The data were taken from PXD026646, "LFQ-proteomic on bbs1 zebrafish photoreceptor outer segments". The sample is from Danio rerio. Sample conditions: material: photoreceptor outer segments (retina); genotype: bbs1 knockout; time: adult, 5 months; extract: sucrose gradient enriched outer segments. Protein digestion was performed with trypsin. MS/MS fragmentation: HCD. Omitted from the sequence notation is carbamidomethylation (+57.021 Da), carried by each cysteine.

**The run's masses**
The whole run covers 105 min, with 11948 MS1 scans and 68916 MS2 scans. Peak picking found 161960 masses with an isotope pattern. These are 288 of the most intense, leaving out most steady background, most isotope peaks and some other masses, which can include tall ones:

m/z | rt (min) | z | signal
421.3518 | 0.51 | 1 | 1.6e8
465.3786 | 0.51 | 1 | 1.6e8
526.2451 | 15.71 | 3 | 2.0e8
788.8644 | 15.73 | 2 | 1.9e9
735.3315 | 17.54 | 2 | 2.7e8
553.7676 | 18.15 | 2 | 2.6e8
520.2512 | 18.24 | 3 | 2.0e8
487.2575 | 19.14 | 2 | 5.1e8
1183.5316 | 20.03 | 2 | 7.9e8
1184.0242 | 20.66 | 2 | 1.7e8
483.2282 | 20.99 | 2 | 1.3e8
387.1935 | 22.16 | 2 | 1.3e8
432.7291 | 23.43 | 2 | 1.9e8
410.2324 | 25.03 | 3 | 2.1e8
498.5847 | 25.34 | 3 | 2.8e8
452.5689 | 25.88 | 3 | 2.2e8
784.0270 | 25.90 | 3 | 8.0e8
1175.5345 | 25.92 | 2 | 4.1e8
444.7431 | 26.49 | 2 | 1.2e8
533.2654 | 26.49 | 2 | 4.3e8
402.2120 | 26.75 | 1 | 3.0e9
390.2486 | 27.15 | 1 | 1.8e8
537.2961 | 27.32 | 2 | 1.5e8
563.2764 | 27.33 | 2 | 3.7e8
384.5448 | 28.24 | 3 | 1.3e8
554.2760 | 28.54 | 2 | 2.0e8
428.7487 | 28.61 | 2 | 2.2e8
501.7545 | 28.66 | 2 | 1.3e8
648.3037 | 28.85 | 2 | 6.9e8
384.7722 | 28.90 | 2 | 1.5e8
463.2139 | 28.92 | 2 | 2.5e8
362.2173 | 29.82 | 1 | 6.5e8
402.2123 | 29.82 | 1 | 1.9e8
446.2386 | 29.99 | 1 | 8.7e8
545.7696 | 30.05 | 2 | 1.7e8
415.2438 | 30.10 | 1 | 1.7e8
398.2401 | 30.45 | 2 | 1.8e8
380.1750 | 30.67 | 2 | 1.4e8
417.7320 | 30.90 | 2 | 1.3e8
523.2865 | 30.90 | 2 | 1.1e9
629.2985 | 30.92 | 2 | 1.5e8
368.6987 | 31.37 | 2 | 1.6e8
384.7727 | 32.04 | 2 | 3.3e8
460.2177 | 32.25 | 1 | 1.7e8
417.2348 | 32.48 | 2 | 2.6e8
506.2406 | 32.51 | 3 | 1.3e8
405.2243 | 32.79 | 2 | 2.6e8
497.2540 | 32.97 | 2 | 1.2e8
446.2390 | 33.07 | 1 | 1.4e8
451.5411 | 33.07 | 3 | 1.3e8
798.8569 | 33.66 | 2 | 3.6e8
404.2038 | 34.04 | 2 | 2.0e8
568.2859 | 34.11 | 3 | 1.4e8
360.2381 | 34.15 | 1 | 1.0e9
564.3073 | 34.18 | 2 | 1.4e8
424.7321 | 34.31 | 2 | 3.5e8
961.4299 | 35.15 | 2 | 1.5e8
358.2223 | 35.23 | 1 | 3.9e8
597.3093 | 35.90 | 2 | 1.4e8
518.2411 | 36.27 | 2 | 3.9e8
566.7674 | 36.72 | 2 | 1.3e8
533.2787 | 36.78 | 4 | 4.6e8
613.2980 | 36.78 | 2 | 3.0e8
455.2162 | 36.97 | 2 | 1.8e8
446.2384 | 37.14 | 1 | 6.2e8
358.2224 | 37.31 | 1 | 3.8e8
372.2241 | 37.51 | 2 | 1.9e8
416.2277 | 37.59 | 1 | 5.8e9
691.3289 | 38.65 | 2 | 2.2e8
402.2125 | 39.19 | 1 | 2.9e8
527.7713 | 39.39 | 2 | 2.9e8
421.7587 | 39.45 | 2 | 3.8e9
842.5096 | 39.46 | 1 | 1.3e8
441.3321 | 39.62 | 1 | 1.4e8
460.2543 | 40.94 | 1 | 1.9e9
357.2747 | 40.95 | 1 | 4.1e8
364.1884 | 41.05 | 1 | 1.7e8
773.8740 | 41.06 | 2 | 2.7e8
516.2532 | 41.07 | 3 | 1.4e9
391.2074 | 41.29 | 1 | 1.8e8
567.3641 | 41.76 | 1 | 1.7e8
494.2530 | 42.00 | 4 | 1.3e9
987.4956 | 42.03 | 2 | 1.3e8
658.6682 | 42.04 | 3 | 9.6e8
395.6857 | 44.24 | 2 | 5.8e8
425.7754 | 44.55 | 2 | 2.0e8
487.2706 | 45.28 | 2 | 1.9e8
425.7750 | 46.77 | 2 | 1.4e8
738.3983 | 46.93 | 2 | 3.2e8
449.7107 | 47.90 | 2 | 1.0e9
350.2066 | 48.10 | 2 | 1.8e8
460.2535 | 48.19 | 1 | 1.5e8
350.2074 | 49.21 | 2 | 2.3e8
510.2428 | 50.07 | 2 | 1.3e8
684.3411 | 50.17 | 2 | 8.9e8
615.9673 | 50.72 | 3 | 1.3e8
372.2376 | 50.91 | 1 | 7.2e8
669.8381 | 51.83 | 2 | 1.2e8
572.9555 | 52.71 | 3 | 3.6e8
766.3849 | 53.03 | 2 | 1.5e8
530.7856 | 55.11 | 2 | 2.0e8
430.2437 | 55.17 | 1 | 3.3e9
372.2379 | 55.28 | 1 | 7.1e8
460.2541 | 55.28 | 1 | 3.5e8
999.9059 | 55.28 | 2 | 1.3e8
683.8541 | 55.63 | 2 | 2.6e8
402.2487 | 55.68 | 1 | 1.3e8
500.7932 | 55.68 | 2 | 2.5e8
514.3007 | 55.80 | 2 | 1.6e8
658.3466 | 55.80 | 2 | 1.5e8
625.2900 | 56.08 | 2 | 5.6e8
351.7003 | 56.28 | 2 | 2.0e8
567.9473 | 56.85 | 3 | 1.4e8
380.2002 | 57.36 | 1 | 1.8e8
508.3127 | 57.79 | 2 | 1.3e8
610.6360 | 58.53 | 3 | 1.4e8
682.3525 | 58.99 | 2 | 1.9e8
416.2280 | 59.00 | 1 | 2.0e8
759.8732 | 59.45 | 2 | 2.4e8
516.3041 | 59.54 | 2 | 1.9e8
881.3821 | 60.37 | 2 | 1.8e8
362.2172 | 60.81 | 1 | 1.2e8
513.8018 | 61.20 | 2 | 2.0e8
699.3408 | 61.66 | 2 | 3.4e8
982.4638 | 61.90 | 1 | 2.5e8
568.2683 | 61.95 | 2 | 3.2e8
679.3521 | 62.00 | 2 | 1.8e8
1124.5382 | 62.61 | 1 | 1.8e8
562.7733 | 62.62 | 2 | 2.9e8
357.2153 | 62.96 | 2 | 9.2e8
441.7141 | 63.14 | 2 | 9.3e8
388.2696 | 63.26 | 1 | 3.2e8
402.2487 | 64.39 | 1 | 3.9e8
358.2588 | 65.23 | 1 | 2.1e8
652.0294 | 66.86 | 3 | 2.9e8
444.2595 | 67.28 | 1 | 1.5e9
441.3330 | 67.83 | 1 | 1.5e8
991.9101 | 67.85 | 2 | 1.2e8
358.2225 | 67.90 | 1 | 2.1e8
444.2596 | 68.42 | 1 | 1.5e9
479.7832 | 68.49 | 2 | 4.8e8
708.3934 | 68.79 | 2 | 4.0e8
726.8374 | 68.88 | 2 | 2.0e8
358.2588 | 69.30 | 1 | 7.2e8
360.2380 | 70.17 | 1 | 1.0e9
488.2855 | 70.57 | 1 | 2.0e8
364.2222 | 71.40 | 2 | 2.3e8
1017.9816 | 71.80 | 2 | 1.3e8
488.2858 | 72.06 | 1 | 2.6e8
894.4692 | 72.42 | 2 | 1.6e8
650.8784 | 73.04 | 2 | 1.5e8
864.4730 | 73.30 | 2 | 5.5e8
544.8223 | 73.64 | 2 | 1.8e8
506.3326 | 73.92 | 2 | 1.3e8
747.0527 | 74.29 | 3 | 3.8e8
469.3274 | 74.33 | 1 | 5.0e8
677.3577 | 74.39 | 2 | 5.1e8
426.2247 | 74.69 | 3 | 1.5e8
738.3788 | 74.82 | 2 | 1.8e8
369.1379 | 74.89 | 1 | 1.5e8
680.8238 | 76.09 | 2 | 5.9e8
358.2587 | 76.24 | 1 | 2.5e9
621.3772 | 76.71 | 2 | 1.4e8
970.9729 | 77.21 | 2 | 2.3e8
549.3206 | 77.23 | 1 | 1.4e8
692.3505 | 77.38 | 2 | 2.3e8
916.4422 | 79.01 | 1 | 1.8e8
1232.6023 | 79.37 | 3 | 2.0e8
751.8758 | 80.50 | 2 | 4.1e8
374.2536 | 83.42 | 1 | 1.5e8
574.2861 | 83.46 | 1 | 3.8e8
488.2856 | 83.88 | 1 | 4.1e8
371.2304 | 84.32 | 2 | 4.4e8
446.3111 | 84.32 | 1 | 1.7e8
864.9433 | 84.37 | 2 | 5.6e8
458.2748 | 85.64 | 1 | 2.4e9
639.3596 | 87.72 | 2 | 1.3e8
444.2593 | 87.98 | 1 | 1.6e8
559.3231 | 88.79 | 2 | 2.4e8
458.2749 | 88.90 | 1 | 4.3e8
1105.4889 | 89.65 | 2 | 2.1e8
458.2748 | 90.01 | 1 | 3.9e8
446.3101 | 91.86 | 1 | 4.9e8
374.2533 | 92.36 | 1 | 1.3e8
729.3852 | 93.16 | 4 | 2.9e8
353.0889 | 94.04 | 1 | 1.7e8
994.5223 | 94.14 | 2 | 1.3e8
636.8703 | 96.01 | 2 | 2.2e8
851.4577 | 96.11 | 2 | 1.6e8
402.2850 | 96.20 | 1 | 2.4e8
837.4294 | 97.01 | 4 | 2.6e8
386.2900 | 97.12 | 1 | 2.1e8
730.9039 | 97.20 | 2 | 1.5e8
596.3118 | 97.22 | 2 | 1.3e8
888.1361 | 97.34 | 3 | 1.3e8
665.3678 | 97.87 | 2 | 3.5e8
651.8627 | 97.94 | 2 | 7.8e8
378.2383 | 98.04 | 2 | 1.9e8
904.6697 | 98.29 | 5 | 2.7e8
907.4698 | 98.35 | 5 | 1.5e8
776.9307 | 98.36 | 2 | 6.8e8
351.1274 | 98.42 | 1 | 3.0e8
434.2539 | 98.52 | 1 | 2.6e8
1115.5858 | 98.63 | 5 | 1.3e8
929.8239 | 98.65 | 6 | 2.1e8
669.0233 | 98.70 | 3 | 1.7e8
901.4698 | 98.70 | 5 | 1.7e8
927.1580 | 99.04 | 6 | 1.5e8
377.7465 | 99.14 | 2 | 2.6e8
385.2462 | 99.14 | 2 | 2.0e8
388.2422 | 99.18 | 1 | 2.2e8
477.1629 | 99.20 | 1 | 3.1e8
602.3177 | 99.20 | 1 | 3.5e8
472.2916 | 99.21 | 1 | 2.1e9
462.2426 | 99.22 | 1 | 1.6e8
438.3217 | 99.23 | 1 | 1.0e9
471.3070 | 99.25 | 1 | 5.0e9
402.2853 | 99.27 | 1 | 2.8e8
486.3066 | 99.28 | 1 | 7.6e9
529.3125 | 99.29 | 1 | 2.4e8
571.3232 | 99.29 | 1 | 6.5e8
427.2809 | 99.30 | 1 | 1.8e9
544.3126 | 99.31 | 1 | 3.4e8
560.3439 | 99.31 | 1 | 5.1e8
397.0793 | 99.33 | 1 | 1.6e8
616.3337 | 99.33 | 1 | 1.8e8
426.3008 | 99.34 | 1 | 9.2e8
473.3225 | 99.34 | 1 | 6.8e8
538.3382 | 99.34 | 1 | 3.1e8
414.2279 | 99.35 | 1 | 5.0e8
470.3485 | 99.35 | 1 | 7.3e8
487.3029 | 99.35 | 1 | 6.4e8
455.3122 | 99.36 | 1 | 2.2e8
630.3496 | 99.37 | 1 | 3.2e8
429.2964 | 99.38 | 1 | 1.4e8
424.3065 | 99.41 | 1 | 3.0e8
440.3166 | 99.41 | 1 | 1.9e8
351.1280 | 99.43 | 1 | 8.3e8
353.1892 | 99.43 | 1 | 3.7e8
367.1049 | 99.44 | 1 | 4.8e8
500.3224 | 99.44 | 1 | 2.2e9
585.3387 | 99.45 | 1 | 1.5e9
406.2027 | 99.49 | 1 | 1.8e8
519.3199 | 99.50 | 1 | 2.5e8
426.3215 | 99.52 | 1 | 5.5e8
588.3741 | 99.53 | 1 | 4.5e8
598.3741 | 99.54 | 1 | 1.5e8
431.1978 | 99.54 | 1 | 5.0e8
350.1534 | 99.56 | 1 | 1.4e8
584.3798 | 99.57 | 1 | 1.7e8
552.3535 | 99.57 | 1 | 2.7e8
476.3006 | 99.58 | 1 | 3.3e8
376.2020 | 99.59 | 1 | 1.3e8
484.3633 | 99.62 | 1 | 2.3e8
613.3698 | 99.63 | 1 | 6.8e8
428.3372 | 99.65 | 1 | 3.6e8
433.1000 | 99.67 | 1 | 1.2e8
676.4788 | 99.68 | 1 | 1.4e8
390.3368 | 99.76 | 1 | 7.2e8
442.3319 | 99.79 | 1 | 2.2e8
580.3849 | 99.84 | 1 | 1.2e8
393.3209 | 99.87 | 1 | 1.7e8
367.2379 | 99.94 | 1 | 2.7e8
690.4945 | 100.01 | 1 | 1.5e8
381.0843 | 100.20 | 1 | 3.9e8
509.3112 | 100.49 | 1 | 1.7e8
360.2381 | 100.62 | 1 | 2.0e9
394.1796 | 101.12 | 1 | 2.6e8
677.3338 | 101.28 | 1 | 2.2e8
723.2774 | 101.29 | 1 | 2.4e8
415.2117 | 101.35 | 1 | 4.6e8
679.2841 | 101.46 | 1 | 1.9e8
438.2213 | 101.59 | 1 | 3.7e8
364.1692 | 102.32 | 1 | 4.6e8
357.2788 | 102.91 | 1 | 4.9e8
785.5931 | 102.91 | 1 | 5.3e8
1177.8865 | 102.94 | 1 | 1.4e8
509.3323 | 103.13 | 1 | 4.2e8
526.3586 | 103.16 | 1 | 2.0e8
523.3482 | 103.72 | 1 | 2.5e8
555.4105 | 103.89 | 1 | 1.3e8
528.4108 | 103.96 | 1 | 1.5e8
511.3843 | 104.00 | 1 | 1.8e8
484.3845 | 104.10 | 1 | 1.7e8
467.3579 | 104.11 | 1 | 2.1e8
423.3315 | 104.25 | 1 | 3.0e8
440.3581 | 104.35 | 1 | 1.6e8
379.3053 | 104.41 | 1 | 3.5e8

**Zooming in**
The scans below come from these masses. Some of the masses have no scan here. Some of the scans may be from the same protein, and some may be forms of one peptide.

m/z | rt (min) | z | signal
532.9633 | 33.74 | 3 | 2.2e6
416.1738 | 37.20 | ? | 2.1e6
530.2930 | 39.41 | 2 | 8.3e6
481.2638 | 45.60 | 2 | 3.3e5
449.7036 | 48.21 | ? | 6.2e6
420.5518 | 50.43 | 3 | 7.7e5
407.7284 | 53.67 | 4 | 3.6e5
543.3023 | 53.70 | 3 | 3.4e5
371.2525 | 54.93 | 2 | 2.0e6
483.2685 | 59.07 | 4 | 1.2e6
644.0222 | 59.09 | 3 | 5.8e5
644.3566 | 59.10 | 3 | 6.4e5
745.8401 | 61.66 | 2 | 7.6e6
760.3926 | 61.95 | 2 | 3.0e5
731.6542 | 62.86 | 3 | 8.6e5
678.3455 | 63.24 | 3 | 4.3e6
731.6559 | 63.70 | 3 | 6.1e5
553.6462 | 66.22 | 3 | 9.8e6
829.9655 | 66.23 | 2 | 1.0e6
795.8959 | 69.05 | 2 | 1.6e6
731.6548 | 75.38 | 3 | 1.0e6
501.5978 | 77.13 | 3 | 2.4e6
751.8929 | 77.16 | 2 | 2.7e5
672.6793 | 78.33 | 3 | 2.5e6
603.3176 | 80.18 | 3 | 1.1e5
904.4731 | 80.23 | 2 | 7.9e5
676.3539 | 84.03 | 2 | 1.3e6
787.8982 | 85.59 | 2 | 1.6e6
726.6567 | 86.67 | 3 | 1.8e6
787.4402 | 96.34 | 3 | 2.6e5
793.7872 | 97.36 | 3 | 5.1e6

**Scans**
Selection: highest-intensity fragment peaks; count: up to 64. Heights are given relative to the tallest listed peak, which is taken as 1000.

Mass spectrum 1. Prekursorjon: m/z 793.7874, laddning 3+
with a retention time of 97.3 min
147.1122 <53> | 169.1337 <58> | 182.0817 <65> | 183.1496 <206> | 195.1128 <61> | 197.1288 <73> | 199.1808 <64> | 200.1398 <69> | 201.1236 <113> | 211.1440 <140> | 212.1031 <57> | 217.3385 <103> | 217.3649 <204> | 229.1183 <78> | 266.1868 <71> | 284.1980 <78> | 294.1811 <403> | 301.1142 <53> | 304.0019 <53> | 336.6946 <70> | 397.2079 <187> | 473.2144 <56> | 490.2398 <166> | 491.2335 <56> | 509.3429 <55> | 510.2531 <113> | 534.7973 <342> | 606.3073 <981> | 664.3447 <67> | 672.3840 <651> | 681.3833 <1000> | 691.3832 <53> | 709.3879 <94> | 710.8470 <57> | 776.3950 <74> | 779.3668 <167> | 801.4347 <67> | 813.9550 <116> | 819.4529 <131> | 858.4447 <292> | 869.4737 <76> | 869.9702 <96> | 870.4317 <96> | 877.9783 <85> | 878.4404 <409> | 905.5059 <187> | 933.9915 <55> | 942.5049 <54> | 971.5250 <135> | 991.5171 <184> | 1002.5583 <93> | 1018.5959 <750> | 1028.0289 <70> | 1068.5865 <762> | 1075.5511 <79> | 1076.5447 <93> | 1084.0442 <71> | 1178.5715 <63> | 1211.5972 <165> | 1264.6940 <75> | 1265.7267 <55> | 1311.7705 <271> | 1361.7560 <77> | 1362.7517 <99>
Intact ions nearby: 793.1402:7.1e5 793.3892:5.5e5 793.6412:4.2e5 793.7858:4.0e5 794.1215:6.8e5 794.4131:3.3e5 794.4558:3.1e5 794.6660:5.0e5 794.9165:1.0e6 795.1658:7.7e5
Call: AKPSPIDPVIPPVPLGEPPVGFR - 0.90
Peak assignments:
mz,ion
169.1337,PV-CO internal
183.1496,PI-CO internal
195.1128,PP internal
197.1288,PV internal
200.1398,b2
201.1236,ID-CO internal
211.1440,PI internal
229.1183,ID internal
294.1811,PPV internal
336.6946,y6++
397.2079,PLGE internal
510.2531,PSPID internal
534.7973,y10++
672.3840,y6
681.3833,y13++
691.3832,b7-H2O
709.3879,b7
801.4347,y7
858.4447,y8
905.5059,b9
971.5250,y9
1018.5959,b10
1068.5865,y10
1264.6940,y12
1311.7705,b13
1361.7560,y13
1362.7517,y13 isotope

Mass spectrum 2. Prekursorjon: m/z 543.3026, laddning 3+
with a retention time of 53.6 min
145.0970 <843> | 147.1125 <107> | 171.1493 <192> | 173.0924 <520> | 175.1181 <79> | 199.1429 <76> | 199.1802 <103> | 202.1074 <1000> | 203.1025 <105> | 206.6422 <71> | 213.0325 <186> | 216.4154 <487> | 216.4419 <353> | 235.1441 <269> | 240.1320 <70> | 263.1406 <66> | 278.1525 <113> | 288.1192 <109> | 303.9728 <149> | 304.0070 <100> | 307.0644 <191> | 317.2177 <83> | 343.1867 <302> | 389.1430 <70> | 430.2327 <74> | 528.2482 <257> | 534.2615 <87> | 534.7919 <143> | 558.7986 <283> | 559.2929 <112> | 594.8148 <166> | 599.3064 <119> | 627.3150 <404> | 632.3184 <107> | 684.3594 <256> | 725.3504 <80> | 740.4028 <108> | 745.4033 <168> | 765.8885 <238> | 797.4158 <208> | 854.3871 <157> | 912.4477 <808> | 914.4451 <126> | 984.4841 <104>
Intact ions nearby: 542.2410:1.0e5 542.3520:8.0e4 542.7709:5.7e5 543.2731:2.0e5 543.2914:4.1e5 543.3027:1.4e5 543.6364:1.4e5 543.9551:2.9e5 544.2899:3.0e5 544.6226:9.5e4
Call: VVEIAPAAHLDSHLR - 0.90
Peak assignments:
mz,ion
171.1493,a2
175.1181,y1
199.1429,b2
430.2327,y7-H2O++
558.7986,b11++
627.3150,y5
740.4028,y6
Probably mixed in: TADGIVSYMK, charge 2, m/z 542.77; its peaks: y1 147.1125, b2 173.0924, y2 278.1525, b3 288.1192, y4 528.2482, y7 797.4158, y8 912.4477

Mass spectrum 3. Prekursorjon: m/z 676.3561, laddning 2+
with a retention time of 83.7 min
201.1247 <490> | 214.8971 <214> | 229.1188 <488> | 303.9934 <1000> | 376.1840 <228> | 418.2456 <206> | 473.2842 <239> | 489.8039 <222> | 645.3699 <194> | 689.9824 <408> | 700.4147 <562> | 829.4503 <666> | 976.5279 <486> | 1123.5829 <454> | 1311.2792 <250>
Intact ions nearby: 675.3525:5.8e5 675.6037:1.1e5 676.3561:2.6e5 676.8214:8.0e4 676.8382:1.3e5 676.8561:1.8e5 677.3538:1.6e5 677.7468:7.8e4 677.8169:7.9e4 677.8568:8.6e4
Call: EVFFELNGQLR - 0.99
Peak assignments:
mz,ion
201.1247,a2
229.1188,b2
376.1840,b3
473.2842,y4
700.4147,y6
829.4503,y7
976.5279,y8
1123.5829,y9

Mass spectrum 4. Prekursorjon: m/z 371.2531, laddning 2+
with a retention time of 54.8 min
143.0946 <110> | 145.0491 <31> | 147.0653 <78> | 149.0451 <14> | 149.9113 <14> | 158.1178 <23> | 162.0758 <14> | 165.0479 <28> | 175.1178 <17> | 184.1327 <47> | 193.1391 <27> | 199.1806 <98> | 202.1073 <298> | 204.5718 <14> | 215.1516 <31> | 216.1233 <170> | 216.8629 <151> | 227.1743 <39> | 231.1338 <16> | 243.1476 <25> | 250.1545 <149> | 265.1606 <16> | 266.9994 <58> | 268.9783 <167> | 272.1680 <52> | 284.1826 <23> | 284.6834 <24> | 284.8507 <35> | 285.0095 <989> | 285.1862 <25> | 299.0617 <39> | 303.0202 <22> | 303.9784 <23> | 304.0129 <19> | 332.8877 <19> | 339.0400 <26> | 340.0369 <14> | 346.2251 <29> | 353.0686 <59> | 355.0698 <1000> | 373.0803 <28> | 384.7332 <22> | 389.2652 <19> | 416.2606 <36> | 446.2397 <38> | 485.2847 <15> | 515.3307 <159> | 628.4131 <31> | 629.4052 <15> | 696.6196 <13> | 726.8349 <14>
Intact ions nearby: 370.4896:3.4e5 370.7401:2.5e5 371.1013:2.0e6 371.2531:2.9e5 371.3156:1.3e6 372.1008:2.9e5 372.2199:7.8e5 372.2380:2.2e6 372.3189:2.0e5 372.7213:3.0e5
Call: LLVGALR - 0.60
Peak assignments:
mz,ion
175.1178,y1
199.1806,a2
227.1743,b2
416.2606,y4
515.3307,y5
628.4131,y6

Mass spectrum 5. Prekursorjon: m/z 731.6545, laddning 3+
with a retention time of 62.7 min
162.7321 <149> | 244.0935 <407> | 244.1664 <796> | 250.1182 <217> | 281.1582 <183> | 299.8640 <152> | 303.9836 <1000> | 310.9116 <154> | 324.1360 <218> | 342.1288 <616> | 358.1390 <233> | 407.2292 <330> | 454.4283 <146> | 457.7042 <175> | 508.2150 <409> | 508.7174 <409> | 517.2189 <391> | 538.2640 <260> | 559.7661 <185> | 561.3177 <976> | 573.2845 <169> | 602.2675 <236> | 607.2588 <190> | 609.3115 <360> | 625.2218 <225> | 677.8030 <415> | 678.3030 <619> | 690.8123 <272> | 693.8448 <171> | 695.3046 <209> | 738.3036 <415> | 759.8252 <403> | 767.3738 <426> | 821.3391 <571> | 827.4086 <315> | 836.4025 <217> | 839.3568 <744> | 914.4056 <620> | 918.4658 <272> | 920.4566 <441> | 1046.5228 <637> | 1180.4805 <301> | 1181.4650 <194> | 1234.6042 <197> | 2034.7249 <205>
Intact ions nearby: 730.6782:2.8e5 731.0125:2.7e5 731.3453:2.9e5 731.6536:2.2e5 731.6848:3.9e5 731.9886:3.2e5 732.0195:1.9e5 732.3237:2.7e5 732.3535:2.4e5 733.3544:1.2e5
Call: DAHGDEITPEDVM[+15.9949]SAAMYPK - 0.99
Peak assignments:
mz,ion
244.1664,y2
324.1360,b3
342.1288,PED internal
407.2292,y3
457.7042,y8++
538.2640,y4
609.3115,y5
625.2218,b6
677.8030,y12++
678.3030,y12++ isotope
738.3036,b7
767.3738,y7
821.3391,b8-H2O
839.3568,b8
914.4056,y8
1180.4805,b11

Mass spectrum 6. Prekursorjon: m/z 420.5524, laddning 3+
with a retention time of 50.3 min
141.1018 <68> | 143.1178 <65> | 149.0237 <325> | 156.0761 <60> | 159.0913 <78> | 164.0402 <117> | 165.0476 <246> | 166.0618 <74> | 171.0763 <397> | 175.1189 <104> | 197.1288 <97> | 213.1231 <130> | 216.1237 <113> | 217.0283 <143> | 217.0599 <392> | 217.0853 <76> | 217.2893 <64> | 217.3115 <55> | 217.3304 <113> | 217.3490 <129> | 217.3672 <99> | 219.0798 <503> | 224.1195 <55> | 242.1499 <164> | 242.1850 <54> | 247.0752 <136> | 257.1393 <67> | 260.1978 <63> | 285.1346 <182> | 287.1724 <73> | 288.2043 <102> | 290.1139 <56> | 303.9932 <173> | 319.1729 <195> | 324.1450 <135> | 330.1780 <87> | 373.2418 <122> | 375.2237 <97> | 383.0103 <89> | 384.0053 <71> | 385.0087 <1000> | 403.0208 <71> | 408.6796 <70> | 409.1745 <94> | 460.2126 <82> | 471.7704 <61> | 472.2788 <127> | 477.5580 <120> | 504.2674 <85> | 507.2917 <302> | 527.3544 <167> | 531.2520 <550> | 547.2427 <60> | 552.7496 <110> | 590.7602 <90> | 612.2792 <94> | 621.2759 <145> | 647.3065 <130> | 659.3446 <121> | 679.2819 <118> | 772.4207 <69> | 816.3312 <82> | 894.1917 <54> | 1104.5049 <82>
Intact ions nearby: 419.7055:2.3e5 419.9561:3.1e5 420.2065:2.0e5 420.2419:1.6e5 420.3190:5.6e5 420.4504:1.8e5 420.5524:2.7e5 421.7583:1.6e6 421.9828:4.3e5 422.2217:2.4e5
Call: DMAGLLKPDSGR - 0.99
Peak assignments:
mz,ion
175.1189,y1
219.0798,a2
242.1499,AGL internal
247.0752,b2
290.1139,a3
319.1729,y3
330.1780,y6++
471.7704,y9++
507.2917,y10++
531.2520,y5
659.3446,y6
772.4207,y7

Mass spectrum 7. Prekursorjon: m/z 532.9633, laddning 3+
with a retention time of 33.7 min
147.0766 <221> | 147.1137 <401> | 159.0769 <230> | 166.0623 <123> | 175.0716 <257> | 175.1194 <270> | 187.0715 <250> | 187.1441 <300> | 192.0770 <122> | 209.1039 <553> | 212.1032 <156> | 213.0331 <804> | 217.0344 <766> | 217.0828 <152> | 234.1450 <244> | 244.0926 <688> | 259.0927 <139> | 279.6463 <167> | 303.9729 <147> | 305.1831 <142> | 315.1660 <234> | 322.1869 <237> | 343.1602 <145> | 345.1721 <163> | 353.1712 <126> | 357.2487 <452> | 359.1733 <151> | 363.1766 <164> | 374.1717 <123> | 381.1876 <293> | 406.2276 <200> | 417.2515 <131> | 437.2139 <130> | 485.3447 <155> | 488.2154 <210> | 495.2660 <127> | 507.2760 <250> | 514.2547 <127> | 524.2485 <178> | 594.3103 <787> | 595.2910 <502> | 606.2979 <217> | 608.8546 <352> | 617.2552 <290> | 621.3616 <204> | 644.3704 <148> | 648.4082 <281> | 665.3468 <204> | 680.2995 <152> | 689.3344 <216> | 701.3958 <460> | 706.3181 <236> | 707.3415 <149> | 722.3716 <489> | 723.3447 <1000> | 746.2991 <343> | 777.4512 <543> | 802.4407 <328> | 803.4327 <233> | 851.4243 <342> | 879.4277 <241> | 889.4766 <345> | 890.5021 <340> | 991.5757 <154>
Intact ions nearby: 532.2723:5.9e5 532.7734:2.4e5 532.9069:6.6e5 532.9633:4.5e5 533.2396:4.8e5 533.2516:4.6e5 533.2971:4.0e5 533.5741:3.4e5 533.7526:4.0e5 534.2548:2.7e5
Call: AHTAPQTLEYKPIK - 0.99
Peak assignments:
mz,ion
147.1137,y1
209.1039,b2
345.1721,b7-H2O++
357.2487,y3
363.1766,b4-H2O
381.1876,b4
485.3447,y4
606.2979,b6
608.8546,y10++
644.3704,y11++
648.4082,y5
689.3344,b7-H2O
707.3415,b7
777.4512,y6
991.5757,y8

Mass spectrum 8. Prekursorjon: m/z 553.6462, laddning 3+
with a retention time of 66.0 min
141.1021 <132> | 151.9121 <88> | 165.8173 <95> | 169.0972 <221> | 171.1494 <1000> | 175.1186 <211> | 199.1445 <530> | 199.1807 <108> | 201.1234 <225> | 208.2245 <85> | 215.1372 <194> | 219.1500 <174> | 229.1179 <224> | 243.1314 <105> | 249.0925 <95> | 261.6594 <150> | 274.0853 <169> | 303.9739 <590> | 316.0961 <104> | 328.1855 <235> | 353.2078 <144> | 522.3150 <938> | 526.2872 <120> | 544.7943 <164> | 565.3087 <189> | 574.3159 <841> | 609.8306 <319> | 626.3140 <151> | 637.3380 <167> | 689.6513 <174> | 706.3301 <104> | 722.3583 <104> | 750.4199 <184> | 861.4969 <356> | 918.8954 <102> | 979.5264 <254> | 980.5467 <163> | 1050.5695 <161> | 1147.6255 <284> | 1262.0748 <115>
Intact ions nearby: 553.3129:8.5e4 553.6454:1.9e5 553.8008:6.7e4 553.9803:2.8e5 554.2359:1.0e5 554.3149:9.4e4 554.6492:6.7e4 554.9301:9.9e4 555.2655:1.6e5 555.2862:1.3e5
Call: VVEIAPATQLDPHLR - 0.99
Peak assignments:
mz,ion
141.1021,AP-CO internal
169.0972,AP internal
171.1494,a2
175.1186,y1
199.1445,b2
201.1234,VE-CO internal
215.1372,EI-CO internal
229.1179,VE internal
243.1314,EI internal
261.6594,y4++
328.1855,b3
522.3150,y4
565.3087,y10-H2O++
574.3159,y10++
609.8306,y11++
626.3140,PATQLD internal
637.3380,y5
750.4199,y6
979.5264,y8
1050.5695,y9
1147.6255,y10

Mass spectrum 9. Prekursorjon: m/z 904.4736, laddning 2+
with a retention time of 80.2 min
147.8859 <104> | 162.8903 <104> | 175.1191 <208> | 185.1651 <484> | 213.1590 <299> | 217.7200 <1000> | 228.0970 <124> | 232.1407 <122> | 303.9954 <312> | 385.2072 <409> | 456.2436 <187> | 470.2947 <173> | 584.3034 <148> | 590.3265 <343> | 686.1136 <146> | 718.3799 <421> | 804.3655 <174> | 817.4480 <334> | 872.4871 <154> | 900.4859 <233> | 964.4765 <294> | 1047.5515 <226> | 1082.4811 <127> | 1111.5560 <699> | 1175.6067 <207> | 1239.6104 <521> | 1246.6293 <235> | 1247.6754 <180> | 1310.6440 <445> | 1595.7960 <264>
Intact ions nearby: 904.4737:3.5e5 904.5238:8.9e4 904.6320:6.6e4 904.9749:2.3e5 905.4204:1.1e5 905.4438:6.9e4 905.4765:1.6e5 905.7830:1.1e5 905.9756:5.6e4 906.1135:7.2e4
Call: IVGDLAQFM[+15.9949]VQNSLTR - 0.99
Peak assignments:
mz,ion
175.1191,y1
185.1651,a2
213.1590,b2
385.2072,b4
590.3265,y5
718.3799,y6
817.4480,y7
900.4859,y8-CH4SO
964.4765,y8
1047.5515,y9-CH4SO
1111.5560,y9
1175.6067,y10-CH4SO
1239.6104,y10
1310.6440,y11
1595.7960,y14

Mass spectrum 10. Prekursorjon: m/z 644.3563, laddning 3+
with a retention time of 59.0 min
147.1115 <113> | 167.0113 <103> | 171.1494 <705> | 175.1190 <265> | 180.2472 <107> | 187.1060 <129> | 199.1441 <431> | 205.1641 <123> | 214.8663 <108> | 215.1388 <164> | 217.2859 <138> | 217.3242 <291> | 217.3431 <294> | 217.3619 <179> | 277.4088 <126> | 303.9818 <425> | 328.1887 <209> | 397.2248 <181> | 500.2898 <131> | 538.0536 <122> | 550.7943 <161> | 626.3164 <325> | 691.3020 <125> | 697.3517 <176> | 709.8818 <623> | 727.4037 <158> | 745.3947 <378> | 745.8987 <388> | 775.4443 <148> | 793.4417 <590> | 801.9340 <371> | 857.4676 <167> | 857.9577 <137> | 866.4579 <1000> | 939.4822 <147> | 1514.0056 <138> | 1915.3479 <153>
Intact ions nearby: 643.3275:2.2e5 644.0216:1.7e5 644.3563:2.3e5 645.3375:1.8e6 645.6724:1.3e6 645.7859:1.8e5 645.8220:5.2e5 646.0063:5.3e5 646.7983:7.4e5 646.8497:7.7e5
Call: VVEIAPATQLDPHLRDR picked at isotope +1 - 0.90
Peak assignments:
mz,ion
171.1494,a2
175.1190,y1
199.1441,b2
328.1887,b3
397.2248,y6++
626.3164,PATQLD internal
709.8818,y12++
745.3947,y13++
745.8987,y13++ isotope
775.4443,y6-H2O
793.4417,y6
801.9340,y14++
857.4676,y15-H2O++
857.9577,y15-NH3++
866.4579,y15++

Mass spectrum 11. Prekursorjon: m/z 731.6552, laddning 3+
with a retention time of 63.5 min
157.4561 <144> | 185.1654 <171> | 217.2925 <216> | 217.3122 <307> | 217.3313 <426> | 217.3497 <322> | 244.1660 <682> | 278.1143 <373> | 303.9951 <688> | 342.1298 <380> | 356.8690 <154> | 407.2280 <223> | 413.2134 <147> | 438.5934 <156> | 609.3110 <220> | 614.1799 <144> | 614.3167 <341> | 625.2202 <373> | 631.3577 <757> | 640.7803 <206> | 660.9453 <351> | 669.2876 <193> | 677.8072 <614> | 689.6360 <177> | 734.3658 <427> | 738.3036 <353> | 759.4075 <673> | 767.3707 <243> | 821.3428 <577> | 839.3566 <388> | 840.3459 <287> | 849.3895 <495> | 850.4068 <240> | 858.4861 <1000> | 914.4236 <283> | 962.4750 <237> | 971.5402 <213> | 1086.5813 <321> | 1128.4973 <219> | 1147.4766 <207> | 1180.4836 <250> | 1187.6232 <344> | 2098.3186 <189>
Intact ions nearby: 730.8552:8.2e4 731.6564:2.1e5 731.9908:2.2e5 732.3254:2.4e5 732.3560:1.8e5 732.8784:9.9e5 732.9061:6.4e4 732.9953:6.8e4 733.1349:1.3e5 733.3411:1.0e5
The same precursor as scan 5. Recurring here: scan 5's b8, b11, y2, y3, y5, y7, y8 and y12++.
Call: DAHGDEITPEDVM[+15.9949]SAAMYPK - 0.99
Peak assignments:
mz,ion
244.1660,y2
342.1298,PED internal
407.2280,y3
609.3110,y5
625.2202,b6
669.2876,y12-NH3++
677.8072,y12++
738.3036,b7
767.3707,y7
821.3428,b8-H2O
839.3566,b8
849.3895,y15++
850.4068,y8-CH4SO
914.4236,y8
1128.4973,y10
1180.4836,b11

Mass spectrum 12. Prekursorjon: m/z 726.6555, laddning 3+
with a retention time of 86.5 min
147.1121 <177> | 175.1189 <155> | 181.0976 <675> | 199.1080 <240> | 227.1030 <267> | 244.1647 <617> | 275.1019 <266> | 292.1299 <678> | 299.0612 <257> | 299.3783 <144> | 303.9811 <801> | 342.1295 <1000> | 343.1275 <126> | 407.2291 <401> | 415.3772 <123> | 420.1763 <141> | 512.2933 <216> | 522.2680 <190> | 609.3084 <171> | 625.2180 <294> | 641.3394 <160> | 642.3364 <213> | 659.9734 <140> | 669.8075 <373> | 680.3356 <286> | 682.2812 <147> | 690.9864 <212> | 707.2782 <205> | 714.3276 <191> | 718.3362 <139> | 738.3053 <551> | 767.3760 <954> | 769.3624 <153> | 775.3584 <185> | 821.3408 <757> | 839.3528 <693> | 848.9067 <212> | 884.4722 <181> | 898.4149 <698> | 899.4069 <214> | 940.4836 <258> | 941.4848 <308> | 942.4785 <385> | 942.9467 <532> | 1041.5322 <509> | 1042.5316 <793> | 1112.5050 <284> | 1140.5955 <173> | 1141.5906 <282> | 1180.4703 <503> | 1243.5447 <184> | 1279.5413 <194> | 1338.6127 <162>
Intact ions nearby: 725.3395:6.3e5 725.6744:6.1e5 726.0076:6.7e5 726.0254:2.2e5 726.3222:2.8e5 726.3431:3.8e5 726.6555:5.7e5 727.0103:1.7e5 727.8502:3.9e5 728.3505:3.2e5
Call: DAHGDEITPEDVMSAAMYPK picked at isotope +1 - 0.99
Peak assignments:
mz,ion
147.1121,y1
244.1647,y2
342.1295,PED internal
407.2291,y3
420.1763,b8++
609.3084,y5
625.2180,b6
669.8075,y12++
680.3356,y6
738.3053,b7
767.3760,y7
821.3408,b8-H2O
839.3528,b8
898.4149,y8
1112.5050,y10
1180.4703,b11
1279.5413,b12
1338.6127,y12

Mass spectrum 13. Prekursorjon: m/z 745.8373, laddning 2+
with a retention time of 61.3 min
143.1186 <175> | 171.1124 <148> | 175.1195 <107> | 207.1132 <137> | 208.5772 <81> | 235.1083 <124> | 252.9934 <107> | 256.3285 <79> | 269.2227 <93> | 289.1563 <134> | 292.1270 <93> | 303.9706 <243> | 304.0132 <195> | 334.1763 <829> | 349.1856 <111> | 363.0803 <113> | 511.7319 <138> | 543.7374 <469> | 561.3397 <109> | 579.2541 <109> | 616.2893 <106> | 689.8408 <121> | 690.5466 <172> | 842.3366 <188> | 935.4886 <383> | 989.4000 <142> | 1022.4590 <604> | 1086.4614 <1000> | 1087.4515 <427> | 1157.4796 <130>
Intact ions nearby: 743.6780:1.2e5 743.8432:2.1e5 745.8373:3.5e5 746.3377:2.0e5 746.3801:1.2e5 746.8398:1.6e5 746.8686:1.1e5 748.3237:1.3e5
Call: GLYAPFDCTATM[+15.9949]K - 0.90
Peak assignments:
mz,ion
143.1186,a2
171.1124,b2
207.1132,YA-CO internal
235.1083,YA internal
334.1763,b3
511.7319,y9-CH4SO++
543.7374,y9++
579.2541,y10++
842.3366,y7
989.4000,y8
1022.4590,y9-CH4SO
1086.4614,y9
1157.4796,y10

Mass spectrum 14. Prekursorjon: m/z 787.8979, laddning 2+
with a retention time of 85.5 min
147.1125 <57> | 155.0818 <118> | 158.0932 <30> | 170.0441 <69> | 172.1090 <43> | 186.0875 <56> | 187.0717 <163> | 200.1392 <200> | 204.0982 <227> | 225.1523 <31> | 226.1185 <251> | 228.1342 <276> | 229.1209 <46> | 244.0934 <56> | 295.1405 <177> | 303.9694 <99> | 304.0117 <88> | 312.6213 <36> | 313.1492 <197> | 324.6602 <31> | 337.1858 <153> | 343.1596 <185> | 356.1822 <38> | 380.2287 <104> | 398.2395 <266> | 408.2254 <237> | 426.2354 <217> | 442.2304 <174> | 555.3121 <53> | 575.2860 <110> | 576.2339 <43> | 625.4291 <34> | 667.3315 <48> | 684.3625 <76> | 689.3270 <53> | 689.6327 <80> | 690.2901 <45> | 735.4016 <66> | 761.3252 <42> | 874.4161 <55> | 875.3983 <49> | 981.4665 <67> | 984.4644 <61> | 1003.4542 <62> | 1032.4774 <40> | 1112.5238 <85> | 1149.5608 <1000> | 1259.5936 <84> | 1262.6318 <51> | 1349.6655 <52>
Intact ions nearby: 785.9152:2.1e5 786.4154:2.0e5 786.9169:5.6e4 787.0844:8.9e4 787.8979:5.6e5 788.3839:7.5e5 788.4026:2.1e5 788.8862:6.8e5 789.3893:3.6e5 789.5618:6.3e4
Call: PGASLPAMDFQALEK - 0.99
Peak assignments:
mz,ion
147.1125,y1
155.0818,b2
226.1185,b3
295.1405,b4-H2O
313.1492,b4
398.2395,a5
408.2254,b5-H2O
426.2354,b5
442.2304,QALE internal
575.2860,y10++
690.2901,PAMDFQ internal
735.4016,y6
981.4665,y8
1149.5608,y10
1262.6318,y11
1349.6655,y12

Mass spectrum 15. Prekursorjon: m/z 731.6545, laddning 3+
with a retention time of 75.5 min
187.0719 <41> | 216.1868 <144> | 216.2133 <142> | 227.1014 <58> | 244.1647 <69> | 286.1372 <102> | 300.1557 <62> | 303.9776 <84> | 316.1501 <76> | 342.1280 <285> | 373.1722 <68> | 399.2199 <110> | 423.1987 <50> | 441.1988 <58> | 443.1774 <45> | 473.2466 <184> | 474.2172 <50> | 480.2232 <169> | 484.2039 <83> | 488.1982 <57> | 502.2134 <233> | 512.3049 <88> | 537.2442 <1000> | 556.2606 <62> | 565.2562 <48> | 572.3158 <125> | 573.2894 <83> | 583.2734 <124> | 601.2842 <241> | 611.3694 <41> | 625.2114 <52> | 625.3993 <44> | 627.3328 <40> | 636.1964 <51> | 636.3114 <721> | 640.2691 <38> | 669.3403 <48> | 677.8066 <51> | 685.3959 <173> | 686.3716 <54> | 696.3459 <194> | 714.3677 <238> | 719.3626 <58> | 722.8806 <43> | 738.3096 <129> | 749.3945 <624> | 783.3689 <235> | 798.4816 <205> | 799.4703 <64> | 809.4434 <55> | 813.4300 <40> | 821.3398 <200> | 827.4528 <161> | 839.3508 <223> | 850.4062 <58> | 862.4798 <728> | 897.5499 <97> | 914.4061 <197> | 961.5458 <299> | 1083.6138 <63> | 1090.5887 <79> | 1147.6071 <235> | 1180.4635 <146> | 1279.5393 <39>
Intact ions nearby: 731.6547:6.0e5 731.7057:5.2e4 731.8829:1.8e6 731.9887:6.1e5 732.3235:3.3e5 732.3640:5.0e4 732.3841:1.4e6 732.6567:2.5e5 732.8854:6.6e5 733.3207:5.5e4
The same precursor as scan 5, but 13 min later. A modification may sit on another residue here, which would move the fragments between the two sites. The peaks in common include scan 5's b6, b7, b8, b11, y2, y8 and y12++.
Call: DAHGDEITPEDVMSAAM[+15.9949]YPK - 0.90
Peak assignments:
mz,ion
187.0719,b2
244.1647,y2
342.1280,PED internal
441.1988,PEDV internal
443.1774,TPED internal
537.2442,y4-NH3
625.2114,b6
640.2691,b12++
677.8066,y12++
696.3459,y6
738.3096,b7
783.3689,y7
821.3398,b8-H2O
839.3508,b8
850.4062,y8-CH4SO
914.4061,y8
1180.4635,b11
1279.5393,b12
Probably mixed in: SDIGEVLLVGGM[+15.9949]TR, charge 2, m/z 731.88; its peaks: b3 316.1501, b4 373.1722, y3 423.1987, y4 480.2232, b5 502.2134, b6 601.2842, y6 636.3114, b7 714.3677, y7 749.3945, b8 827.4528, y8 862.4798, y9 961.5458, y10 1090.5887, y11 1147.6071

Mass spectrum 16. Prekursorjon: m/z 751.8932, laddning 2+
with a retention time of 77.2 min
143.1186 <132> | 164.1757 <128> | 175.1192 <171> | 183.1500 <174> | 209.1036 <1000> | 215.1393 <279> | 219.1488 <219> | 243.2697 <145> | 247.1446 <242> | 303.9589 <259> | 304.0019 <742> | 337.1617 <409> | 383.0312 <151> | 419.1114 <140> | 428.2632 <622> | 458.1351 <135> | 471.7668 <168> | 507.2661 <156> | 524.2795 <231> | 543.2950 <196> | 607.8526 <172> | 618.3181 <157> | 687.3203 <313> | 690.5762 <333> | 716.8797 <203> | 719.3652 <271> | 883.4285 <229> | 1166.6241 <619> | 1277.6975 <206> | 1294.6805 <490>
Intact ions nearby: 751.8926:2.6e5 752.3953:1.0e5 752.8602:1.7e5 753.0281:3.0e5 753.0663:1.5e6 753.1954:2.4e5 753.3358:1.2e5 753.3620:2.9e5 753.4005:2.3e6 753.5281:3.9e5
Call: AHQGLLLMDTTFR - 0.99
Peak assignments:
mz,ion
175.1192,y1
209.1036,b2
337.1617,b3
507.2661,b5
524.2795,y4
883.4285,y7
1166.6241,y10
1294.6805,y11

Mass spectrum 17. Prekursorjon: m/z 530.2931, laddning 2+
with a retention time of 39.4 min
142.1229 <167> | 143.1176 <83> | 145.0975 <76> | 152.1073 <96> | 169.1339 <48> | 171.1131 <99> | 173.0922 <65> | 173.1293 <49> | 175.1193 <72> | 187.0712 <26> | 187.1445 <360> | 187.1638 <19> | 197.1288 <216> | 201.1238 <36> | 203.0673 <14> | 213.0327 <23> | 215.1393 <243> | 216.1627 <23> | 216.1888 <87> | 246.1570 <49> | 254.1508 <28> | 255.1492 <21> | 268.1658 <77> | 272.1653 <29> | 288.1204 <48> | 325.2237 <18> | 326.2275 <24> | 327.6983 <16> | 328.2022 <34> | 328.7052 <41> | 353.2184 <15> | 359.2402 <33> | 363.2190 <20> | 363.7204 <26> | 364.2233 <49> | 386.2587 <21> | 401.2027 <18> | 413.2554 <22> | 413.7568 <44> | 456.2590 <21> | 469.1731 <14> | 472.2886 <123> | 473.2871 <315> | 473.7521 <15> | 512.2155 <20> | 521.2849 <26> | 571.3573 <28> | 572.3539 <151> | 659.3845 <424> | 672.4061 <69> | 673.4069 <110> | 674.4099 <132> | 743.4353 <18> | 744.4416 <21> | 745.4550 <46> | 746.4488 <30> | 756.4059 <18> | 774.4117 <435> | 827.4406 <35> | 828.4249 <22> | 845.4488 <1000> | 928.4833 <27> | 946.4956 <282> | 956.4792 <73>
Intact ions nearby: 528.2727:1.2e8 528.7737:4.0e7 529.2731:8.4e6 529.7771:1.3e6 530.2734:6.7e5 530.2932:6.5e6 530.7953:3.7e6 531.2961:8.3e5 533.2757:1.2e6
Call: LTADSVNLAR - 0.99
Peak assignments:
mz,ion
145.0975,TA-CO internal
173.0922,TA internal
175.1193,y1
187.0712,AD internal
187.1445,a2
197.1288,b2-H2O
203.0673,DS internal
215.1393,b2
246.1570,y2
268.1658,b3-H2O
288.1204,TAD internal
359.2402,y3
401.2027,b4
456.2590,y4-NH3
473.2871,y4
473.7521,y9++
521.2849,prec-H2O++
572.3539,y5
659.3845,y6
756.4059,y7-H2O
774.4117,y7
827.4406,y8-H2O
828.4249,y8-NH3
845.4488,y8
928.4833,y9-H2O
946.4956,y9

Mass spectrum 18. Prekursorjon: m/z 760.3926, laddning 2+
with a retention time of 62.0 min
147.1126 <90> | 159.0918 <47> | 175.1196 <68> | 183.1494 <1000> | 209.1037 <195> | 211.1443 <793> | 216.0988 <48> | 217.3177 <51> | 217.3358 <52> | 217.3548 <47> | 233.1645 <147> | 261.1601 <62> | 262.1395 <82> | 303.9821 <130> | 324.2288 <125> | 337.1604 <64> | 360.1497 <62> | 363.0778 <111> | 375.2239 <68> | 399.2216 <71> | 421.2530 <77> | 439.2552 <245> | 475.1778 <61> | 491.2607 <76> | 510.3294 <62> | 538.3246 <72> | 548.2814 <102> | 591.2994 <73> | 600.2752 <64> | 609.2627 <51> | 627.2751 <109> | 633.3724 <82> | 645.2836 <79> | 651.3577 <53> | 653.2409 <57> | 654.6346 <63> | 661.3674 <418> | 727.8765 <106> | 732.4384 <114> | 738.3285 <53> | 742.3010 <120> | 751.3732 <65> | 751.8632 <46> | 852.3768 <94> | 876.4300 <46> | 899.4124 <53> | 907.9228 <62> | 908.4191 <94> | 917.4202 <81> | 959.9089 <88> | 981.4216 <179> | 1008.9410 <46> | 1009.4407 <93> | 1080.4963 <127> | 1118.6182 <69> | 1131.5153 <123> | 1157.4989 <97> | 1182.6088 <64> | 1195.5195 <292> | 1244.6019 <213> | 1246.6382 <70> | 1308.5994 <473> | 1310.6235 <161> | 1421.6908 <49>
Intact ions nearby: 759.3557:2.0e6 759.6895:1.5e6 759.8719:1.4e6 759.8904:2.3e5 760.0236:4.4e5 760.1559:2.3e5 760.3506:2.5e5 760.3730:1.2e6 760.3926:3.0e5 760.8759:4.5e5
Call: no reliable match

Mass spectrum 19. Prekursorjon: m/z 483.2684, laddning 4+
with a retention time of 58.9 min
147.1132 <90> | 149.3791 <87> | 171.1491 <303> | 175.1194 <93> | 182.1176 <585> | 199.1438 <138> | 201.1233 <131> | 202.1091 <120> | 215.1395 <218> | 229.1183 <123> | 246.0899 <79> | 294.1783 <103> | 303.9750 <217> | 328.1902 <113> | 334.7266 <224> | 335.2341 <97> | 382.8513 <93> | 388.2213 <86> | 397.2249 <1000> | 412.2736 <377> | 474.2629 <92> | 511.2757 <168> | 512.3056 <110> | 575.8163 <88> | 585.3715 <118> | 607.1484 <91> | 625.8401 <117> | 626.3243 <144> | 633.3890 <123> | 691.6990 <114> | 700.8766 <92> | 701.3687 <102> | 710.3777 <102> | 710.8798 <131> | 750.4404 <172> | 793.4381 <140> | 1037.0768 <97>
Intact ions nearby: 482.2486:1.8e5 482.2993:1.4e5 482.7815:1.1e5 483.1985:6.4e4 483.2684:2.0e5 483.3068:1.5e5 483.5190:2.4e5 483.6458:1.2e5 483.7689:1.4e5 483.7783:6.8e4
Relative to scan 8, this peptide measures about 271.13 Da heavier. Shared peaks include that scan's b2, b3 and y1. Shifted by that mass, divided by the ion's charge: that scan's y4 to 793.4381 (y6 here), y4++ to 397.2249 (y6++ here).
Call: VVEIAPATQLDPHLRDR - 0.90
Peak assignments:
mz,ion
171.1491,a2
175.1194,y1
199.1438,b2
328.1902,b3
388.2213,y6-H2O++
397.2249,y6++
511.2757,y8++
512.3056,b5
625.8401,y10++
700.8766,y12-H2O++
701.3687,y12-NH3++
793.4381,y6

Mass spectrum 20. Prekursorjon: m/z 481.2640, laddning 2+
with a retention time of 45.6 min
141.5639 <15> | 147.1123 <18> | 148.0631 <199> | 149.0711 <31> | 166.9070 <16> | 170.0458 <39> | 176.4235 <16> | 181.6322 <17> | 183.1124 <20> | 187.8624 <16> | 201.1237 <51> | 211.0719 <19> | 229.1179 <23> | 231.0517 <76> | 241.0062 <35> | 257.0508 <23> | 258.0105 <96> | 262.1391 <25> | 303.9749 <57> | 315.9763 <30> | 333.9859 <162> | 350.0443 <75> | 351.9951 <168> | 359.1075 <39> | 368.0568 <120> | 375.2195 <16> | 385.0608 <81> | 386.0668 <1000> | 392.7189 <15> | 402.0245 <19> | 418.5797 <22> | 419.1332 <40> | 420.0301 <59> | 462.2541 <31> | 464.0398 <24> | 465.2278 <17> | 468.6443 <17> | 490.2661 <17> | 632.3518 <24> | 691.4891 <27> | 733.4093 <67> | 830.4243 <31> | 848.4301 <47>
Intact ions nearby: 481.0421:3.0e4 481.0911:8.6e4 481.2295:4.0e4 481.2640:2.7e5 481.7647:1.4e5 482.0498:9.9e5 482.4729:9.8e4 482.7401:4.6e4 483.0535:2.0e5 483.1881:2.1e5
Call: LDTGISLDK - 0.90
Peak assignments:
mz,ion
147.1123,y1
201.1237,a2
229.1179,b2
262.1391,y2
375.2195,y3
462.2541,y4
632.3518,y6
733.4093,y7
830.4243,y8-H2O
848.4301,y8

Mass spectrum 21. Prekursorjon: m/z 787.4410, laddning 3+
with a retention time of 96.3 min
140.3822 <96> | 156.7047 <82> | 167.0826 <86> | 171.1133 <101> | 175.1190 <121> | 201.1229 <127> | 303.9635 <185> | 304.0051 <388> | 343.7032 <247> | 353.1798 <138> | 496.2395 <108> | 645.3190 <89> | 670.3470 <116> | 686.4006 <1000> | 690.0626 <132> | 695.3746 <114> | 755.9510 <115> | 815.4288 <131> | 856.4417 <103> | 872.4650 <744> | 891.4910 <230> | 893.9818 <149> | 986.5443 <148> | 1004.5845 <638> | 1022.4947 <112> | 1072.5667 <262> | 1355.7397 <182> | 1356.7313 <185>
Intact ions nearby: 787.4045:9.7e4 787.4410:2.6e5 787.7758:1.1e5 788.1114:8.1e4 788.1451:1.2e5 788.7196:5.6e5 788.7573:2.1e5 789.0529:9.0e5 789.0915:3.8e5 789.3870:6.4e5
Call: AKPSPVDPVIPSVSLGEPPLGFR picked at isotope +1 - 0.90
Peak assignments:
mz,ion
171.1133,LG internal
175.1190,y1
201.1229,SL internal
343.7032,y6++
496.2395,PSPVD internal
686.4006,y6
695.3746,b7
815.4288,y7
872.4650,y8
891.4910,b9
1004.5845,b10
1072.5667,y10
1355.7397,y13
1356.7313,b14-H2O

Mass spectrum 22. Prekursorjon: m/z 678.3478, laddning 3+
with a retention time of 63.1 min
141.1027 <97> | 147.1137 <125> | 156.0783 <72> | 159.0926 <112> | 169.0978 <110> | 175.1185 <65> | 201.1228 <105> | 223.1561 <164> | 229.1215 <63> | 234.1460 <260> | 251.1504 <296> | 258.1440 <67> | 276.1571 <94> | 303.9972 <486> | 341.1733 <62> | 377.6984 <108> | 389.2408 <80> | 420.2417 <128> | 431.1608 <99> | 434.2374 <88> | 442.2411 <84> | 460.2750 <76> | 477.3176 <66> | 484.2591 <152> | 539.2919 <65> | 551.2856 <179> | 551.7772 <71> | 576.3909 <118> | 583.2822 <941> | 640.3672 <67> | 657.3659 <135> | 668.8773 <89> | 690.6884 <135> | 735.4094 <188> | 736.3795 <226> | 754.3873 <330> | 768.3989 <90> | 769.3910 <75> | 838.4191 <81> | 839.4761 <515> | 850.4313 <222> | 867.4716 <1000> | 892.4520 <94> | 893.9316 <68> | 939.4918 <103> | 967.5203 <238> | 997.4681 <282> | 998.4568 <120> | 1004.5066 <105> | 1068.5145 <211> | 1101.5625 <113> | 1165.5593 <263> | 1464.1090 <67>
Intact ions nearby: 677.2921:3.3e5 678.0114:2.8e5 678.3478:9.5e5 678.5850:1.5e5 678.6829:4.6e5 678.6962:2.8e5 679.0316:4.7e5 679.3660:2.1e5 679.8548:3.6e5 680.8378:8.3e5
Call: VEGRPGASLPAM[+15.9949]DFQALEK picked at isotope +1 - 0.99
Peak assignments:
mz,ion
141.1027,PA-CO internal
147.1137,y1
169.0978,PA internal
201.1228,a2
229.1215,b2
258.1440,a3
276.1571,y2
377.6984,b8++
389.2408,y3
431.1608,PAM[+15.9949]D internal
434.2374,b9++
442.2411,b4
460.2750,y4
539.2919,b5
551.2856,y10-CH4SO++
583.2822,y10++
735.4094,y6
736.3795,b8-H2O
754.3873,b8
839.4761,a9
850.4313,y7
867.4716,b9
893.9316,y17-NH3++
997.4681,y8
1004.5066,y9-CH4SO
1068.5145,y9
1101.5625,y10-CH4SO
1165.5593,y10

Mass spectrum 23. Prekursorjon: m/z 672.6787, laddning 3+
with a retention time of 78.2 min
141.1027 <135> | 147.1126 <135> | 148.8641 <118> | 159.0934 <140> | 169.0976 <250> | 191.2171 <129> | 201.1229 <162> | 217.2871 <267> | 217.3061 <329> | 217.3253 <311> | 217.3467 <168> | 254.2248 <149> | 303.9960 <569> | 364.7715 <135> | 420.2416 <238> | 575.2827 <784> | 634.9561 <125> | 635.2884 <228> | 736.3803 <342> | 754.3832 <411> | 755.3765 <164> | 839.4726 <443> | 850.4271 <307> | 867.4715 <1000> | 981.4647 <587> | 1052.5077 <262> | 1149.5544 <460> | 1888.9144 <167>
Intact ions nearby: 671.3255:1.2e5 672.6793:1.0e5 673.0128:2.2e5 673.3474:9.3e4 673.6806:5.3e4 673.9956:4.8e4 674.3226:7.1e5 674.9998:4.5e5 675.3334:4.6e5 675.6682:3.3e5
Against scan 14, the neutral mass is about 441.23 Da heavier. Shared peaks include scan 14's y1, y8, y10 and y10++. Shifted by that mass: scan 14's b4 to 754.3832 (b8 here), b5 to 867.4715 (b9 here).
Call: VEGRPGASLPAMDFQALEK - 0.90
Peak assignments:
mz,ion
141.1027,PA-CO internal
147.1126,y1
169.0976,PA internal
201.1229,a2
575.2827,y10++
736.3803,b8-H2O
754.3832,b8
839.4726,a9
850.4271,y7
867.4715,b9
981.4647,y8
1052.5077,y9
1149.5544,y10

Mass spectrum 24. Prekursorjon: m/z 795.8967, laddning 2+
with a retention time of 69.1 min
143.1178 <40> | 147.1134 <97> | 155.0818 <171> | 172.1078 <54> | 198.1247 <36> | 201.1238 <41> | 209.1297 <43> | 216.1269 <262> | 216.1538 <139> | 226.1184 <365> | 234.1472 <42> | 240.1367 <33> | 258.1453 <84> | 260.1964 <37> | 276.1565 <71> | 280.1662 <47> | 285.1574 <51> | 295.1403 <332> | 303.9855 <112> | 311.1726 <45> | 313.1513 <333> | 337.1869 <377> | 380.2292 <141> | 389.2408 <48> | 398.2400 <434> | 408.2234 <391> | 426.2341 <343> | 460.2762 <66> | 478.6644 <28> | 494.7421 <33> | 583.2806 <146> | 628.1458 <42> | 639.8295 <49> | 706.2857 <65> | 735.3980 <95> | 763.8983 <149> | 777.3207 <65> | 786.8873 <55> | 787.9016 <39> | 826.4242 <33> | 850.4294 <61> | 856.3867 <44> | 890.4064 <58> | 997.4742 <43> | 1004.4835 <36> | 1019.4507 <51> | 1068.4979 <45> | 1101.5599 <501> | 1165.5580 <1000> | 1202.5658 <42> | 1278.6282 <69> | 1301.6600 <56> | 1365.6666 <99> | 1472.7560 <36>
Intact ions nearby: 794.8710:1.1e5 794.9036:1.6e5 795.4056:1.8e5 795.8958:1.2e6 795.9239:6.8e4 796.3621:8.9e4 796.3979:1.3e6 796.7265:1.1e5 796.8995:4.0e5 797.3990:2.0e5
Compared with scan 14, this peptide measures about 16.00 Da heavier. Recurring here: that scan's b2, b3, b4, b5, y1 and y6. Shifted by that mass, divided by the ion's charge: scan 14's y8 to 997.4742, y10 to 1165.5580, y10++ to 583.2806, y11 to 1278.6282, y12 to 1365.6666.
Call: PGASLPAM[+15.9949]DFQALEK - 0.99
Peak assignments:
mz,ion
147.1134,y1
155.0818,b2
198.1247,a3
201.1238,SL internal
226.1184,b3
258.1453,y2-H2O
276.1565,y2
285.1574,a4
295.1403,b4-H2O
313.1513,b4
389.2408,y3
398.2400,a5
408.2234,b5-H2O
426.2341,b5
460.2762,y4
583.2806,y10++
639.8295,y11++
706.2857,PAM[+15.9949]DFQ internal
735.3980,y6
763.8983,prec-CH4SO++
786.8873,prec-H2O++
850.4294,y7
856.3867,b9
997.4742,y8
1068.4979,y9
1101.5599,y10-CH4SO
1165.5580,y10
1202.5658,b12
1278.6282,y11
1365.6666,y12

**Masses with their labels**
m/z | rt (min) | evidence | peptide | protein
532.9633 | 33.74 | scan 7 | AHTAPQTLEYKPIK | pcxa
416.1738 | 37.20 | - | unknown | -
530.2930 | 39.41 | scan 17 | LTADSVNLAR | pcxa
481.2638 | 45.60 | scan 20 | LDTGISLDK | a variant or close relative of pcxa
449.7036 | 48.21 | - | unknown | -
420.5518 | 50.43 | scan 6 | DMAGLLKPDSGR | pcxa
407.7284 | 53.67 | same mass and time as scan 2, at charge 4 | VVEIAPAAHLDSHLR | a variant or close relative of pcxa
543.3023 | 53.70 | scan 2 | VVEIAPAAHLDSHLR | a variant or close relative of pcxa
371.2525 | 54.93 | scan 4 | LLVGALR (uncertain) | pcxa, if the peptide is right
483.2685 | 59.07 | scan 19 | VVEIAPATQLDPHLRDR | pcxa
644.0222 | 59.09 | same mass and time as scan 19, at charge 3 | VVEIAPATQLDPHLRDR | pcxa
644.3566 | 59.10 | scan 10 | VVEIAPATQLDPHLRDR picked at isotope +1 | pcxa
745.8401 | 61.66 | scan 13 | GLYAPFDCTATM[+15.9949]K | pcxa
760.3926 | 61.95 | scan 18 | unknown | -
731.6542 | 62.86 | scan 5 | DAHGDEITPEDVM[+15.9949]SAAMYPK | pcxa
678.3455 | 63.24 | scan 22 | VEGRPGASLPAM[+15.9949]DFQALEK picked at isotope +1 | pcxa
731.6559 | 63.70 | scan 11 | DAHGDEITPEDVM[+15.9949]SAAMYPK | pcxa
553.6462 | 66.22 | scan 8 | VVEIAPATQLDPHLR | pcxa
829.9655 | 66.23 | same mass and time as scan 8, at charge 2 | VVEIAPATQLDPHLR | pcxa
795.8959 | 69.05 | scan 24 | PGASLPAM[+15.9949]DFQALEK | pcxa
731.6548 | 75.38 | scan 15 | DAHGDEITPEDVMSAAM[+15.9949]YPK | pcxa
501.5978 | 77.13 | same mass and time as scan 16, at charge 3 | AHQGLLLMDTTFR | pcxa
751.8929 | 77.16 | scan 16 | AHQGLLLMDTTFR | pcxa
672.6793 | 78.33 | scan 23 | VEGRPGASLPAMDFQALEK | pcxa
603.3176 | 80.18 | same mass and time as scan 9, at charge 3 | IVGDLAQFM[+15.9949]VQNSLTR | pcxa
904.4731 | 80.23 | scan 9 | IVGDLAQFM[+15.9949]VQNSLTR | pcxa
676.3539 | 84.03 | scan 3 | EVFFELNGQLR | pcxa
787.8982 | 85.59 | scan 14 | PGASLPAMDFQALEK | pcxa
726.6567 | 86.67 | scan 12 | DAHGDEITPEDVMSAAMYPK picked at isotope +1 | pcxa
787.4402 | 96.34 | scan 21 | AKPSPVDPVIPSVSLGEPPLGFR picked at isotope +1 | a variant or close relative of pcxa
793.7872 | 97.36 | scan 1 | AKPSPIDPVIPPVPLGEPPVGFR | pcxa

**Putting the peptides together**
- Scans 1, 2, 3, 5, 6, 7, 8, 9, 10, 11, 12, 13, 14, 15, 16, 17, 19, 20, 21, 22, 23 and 24: 16 peptides of Pyruvate carboxylase (pcxa, A0A0R4IFJ4) or of its close relatives. Scan 4 may belong here too.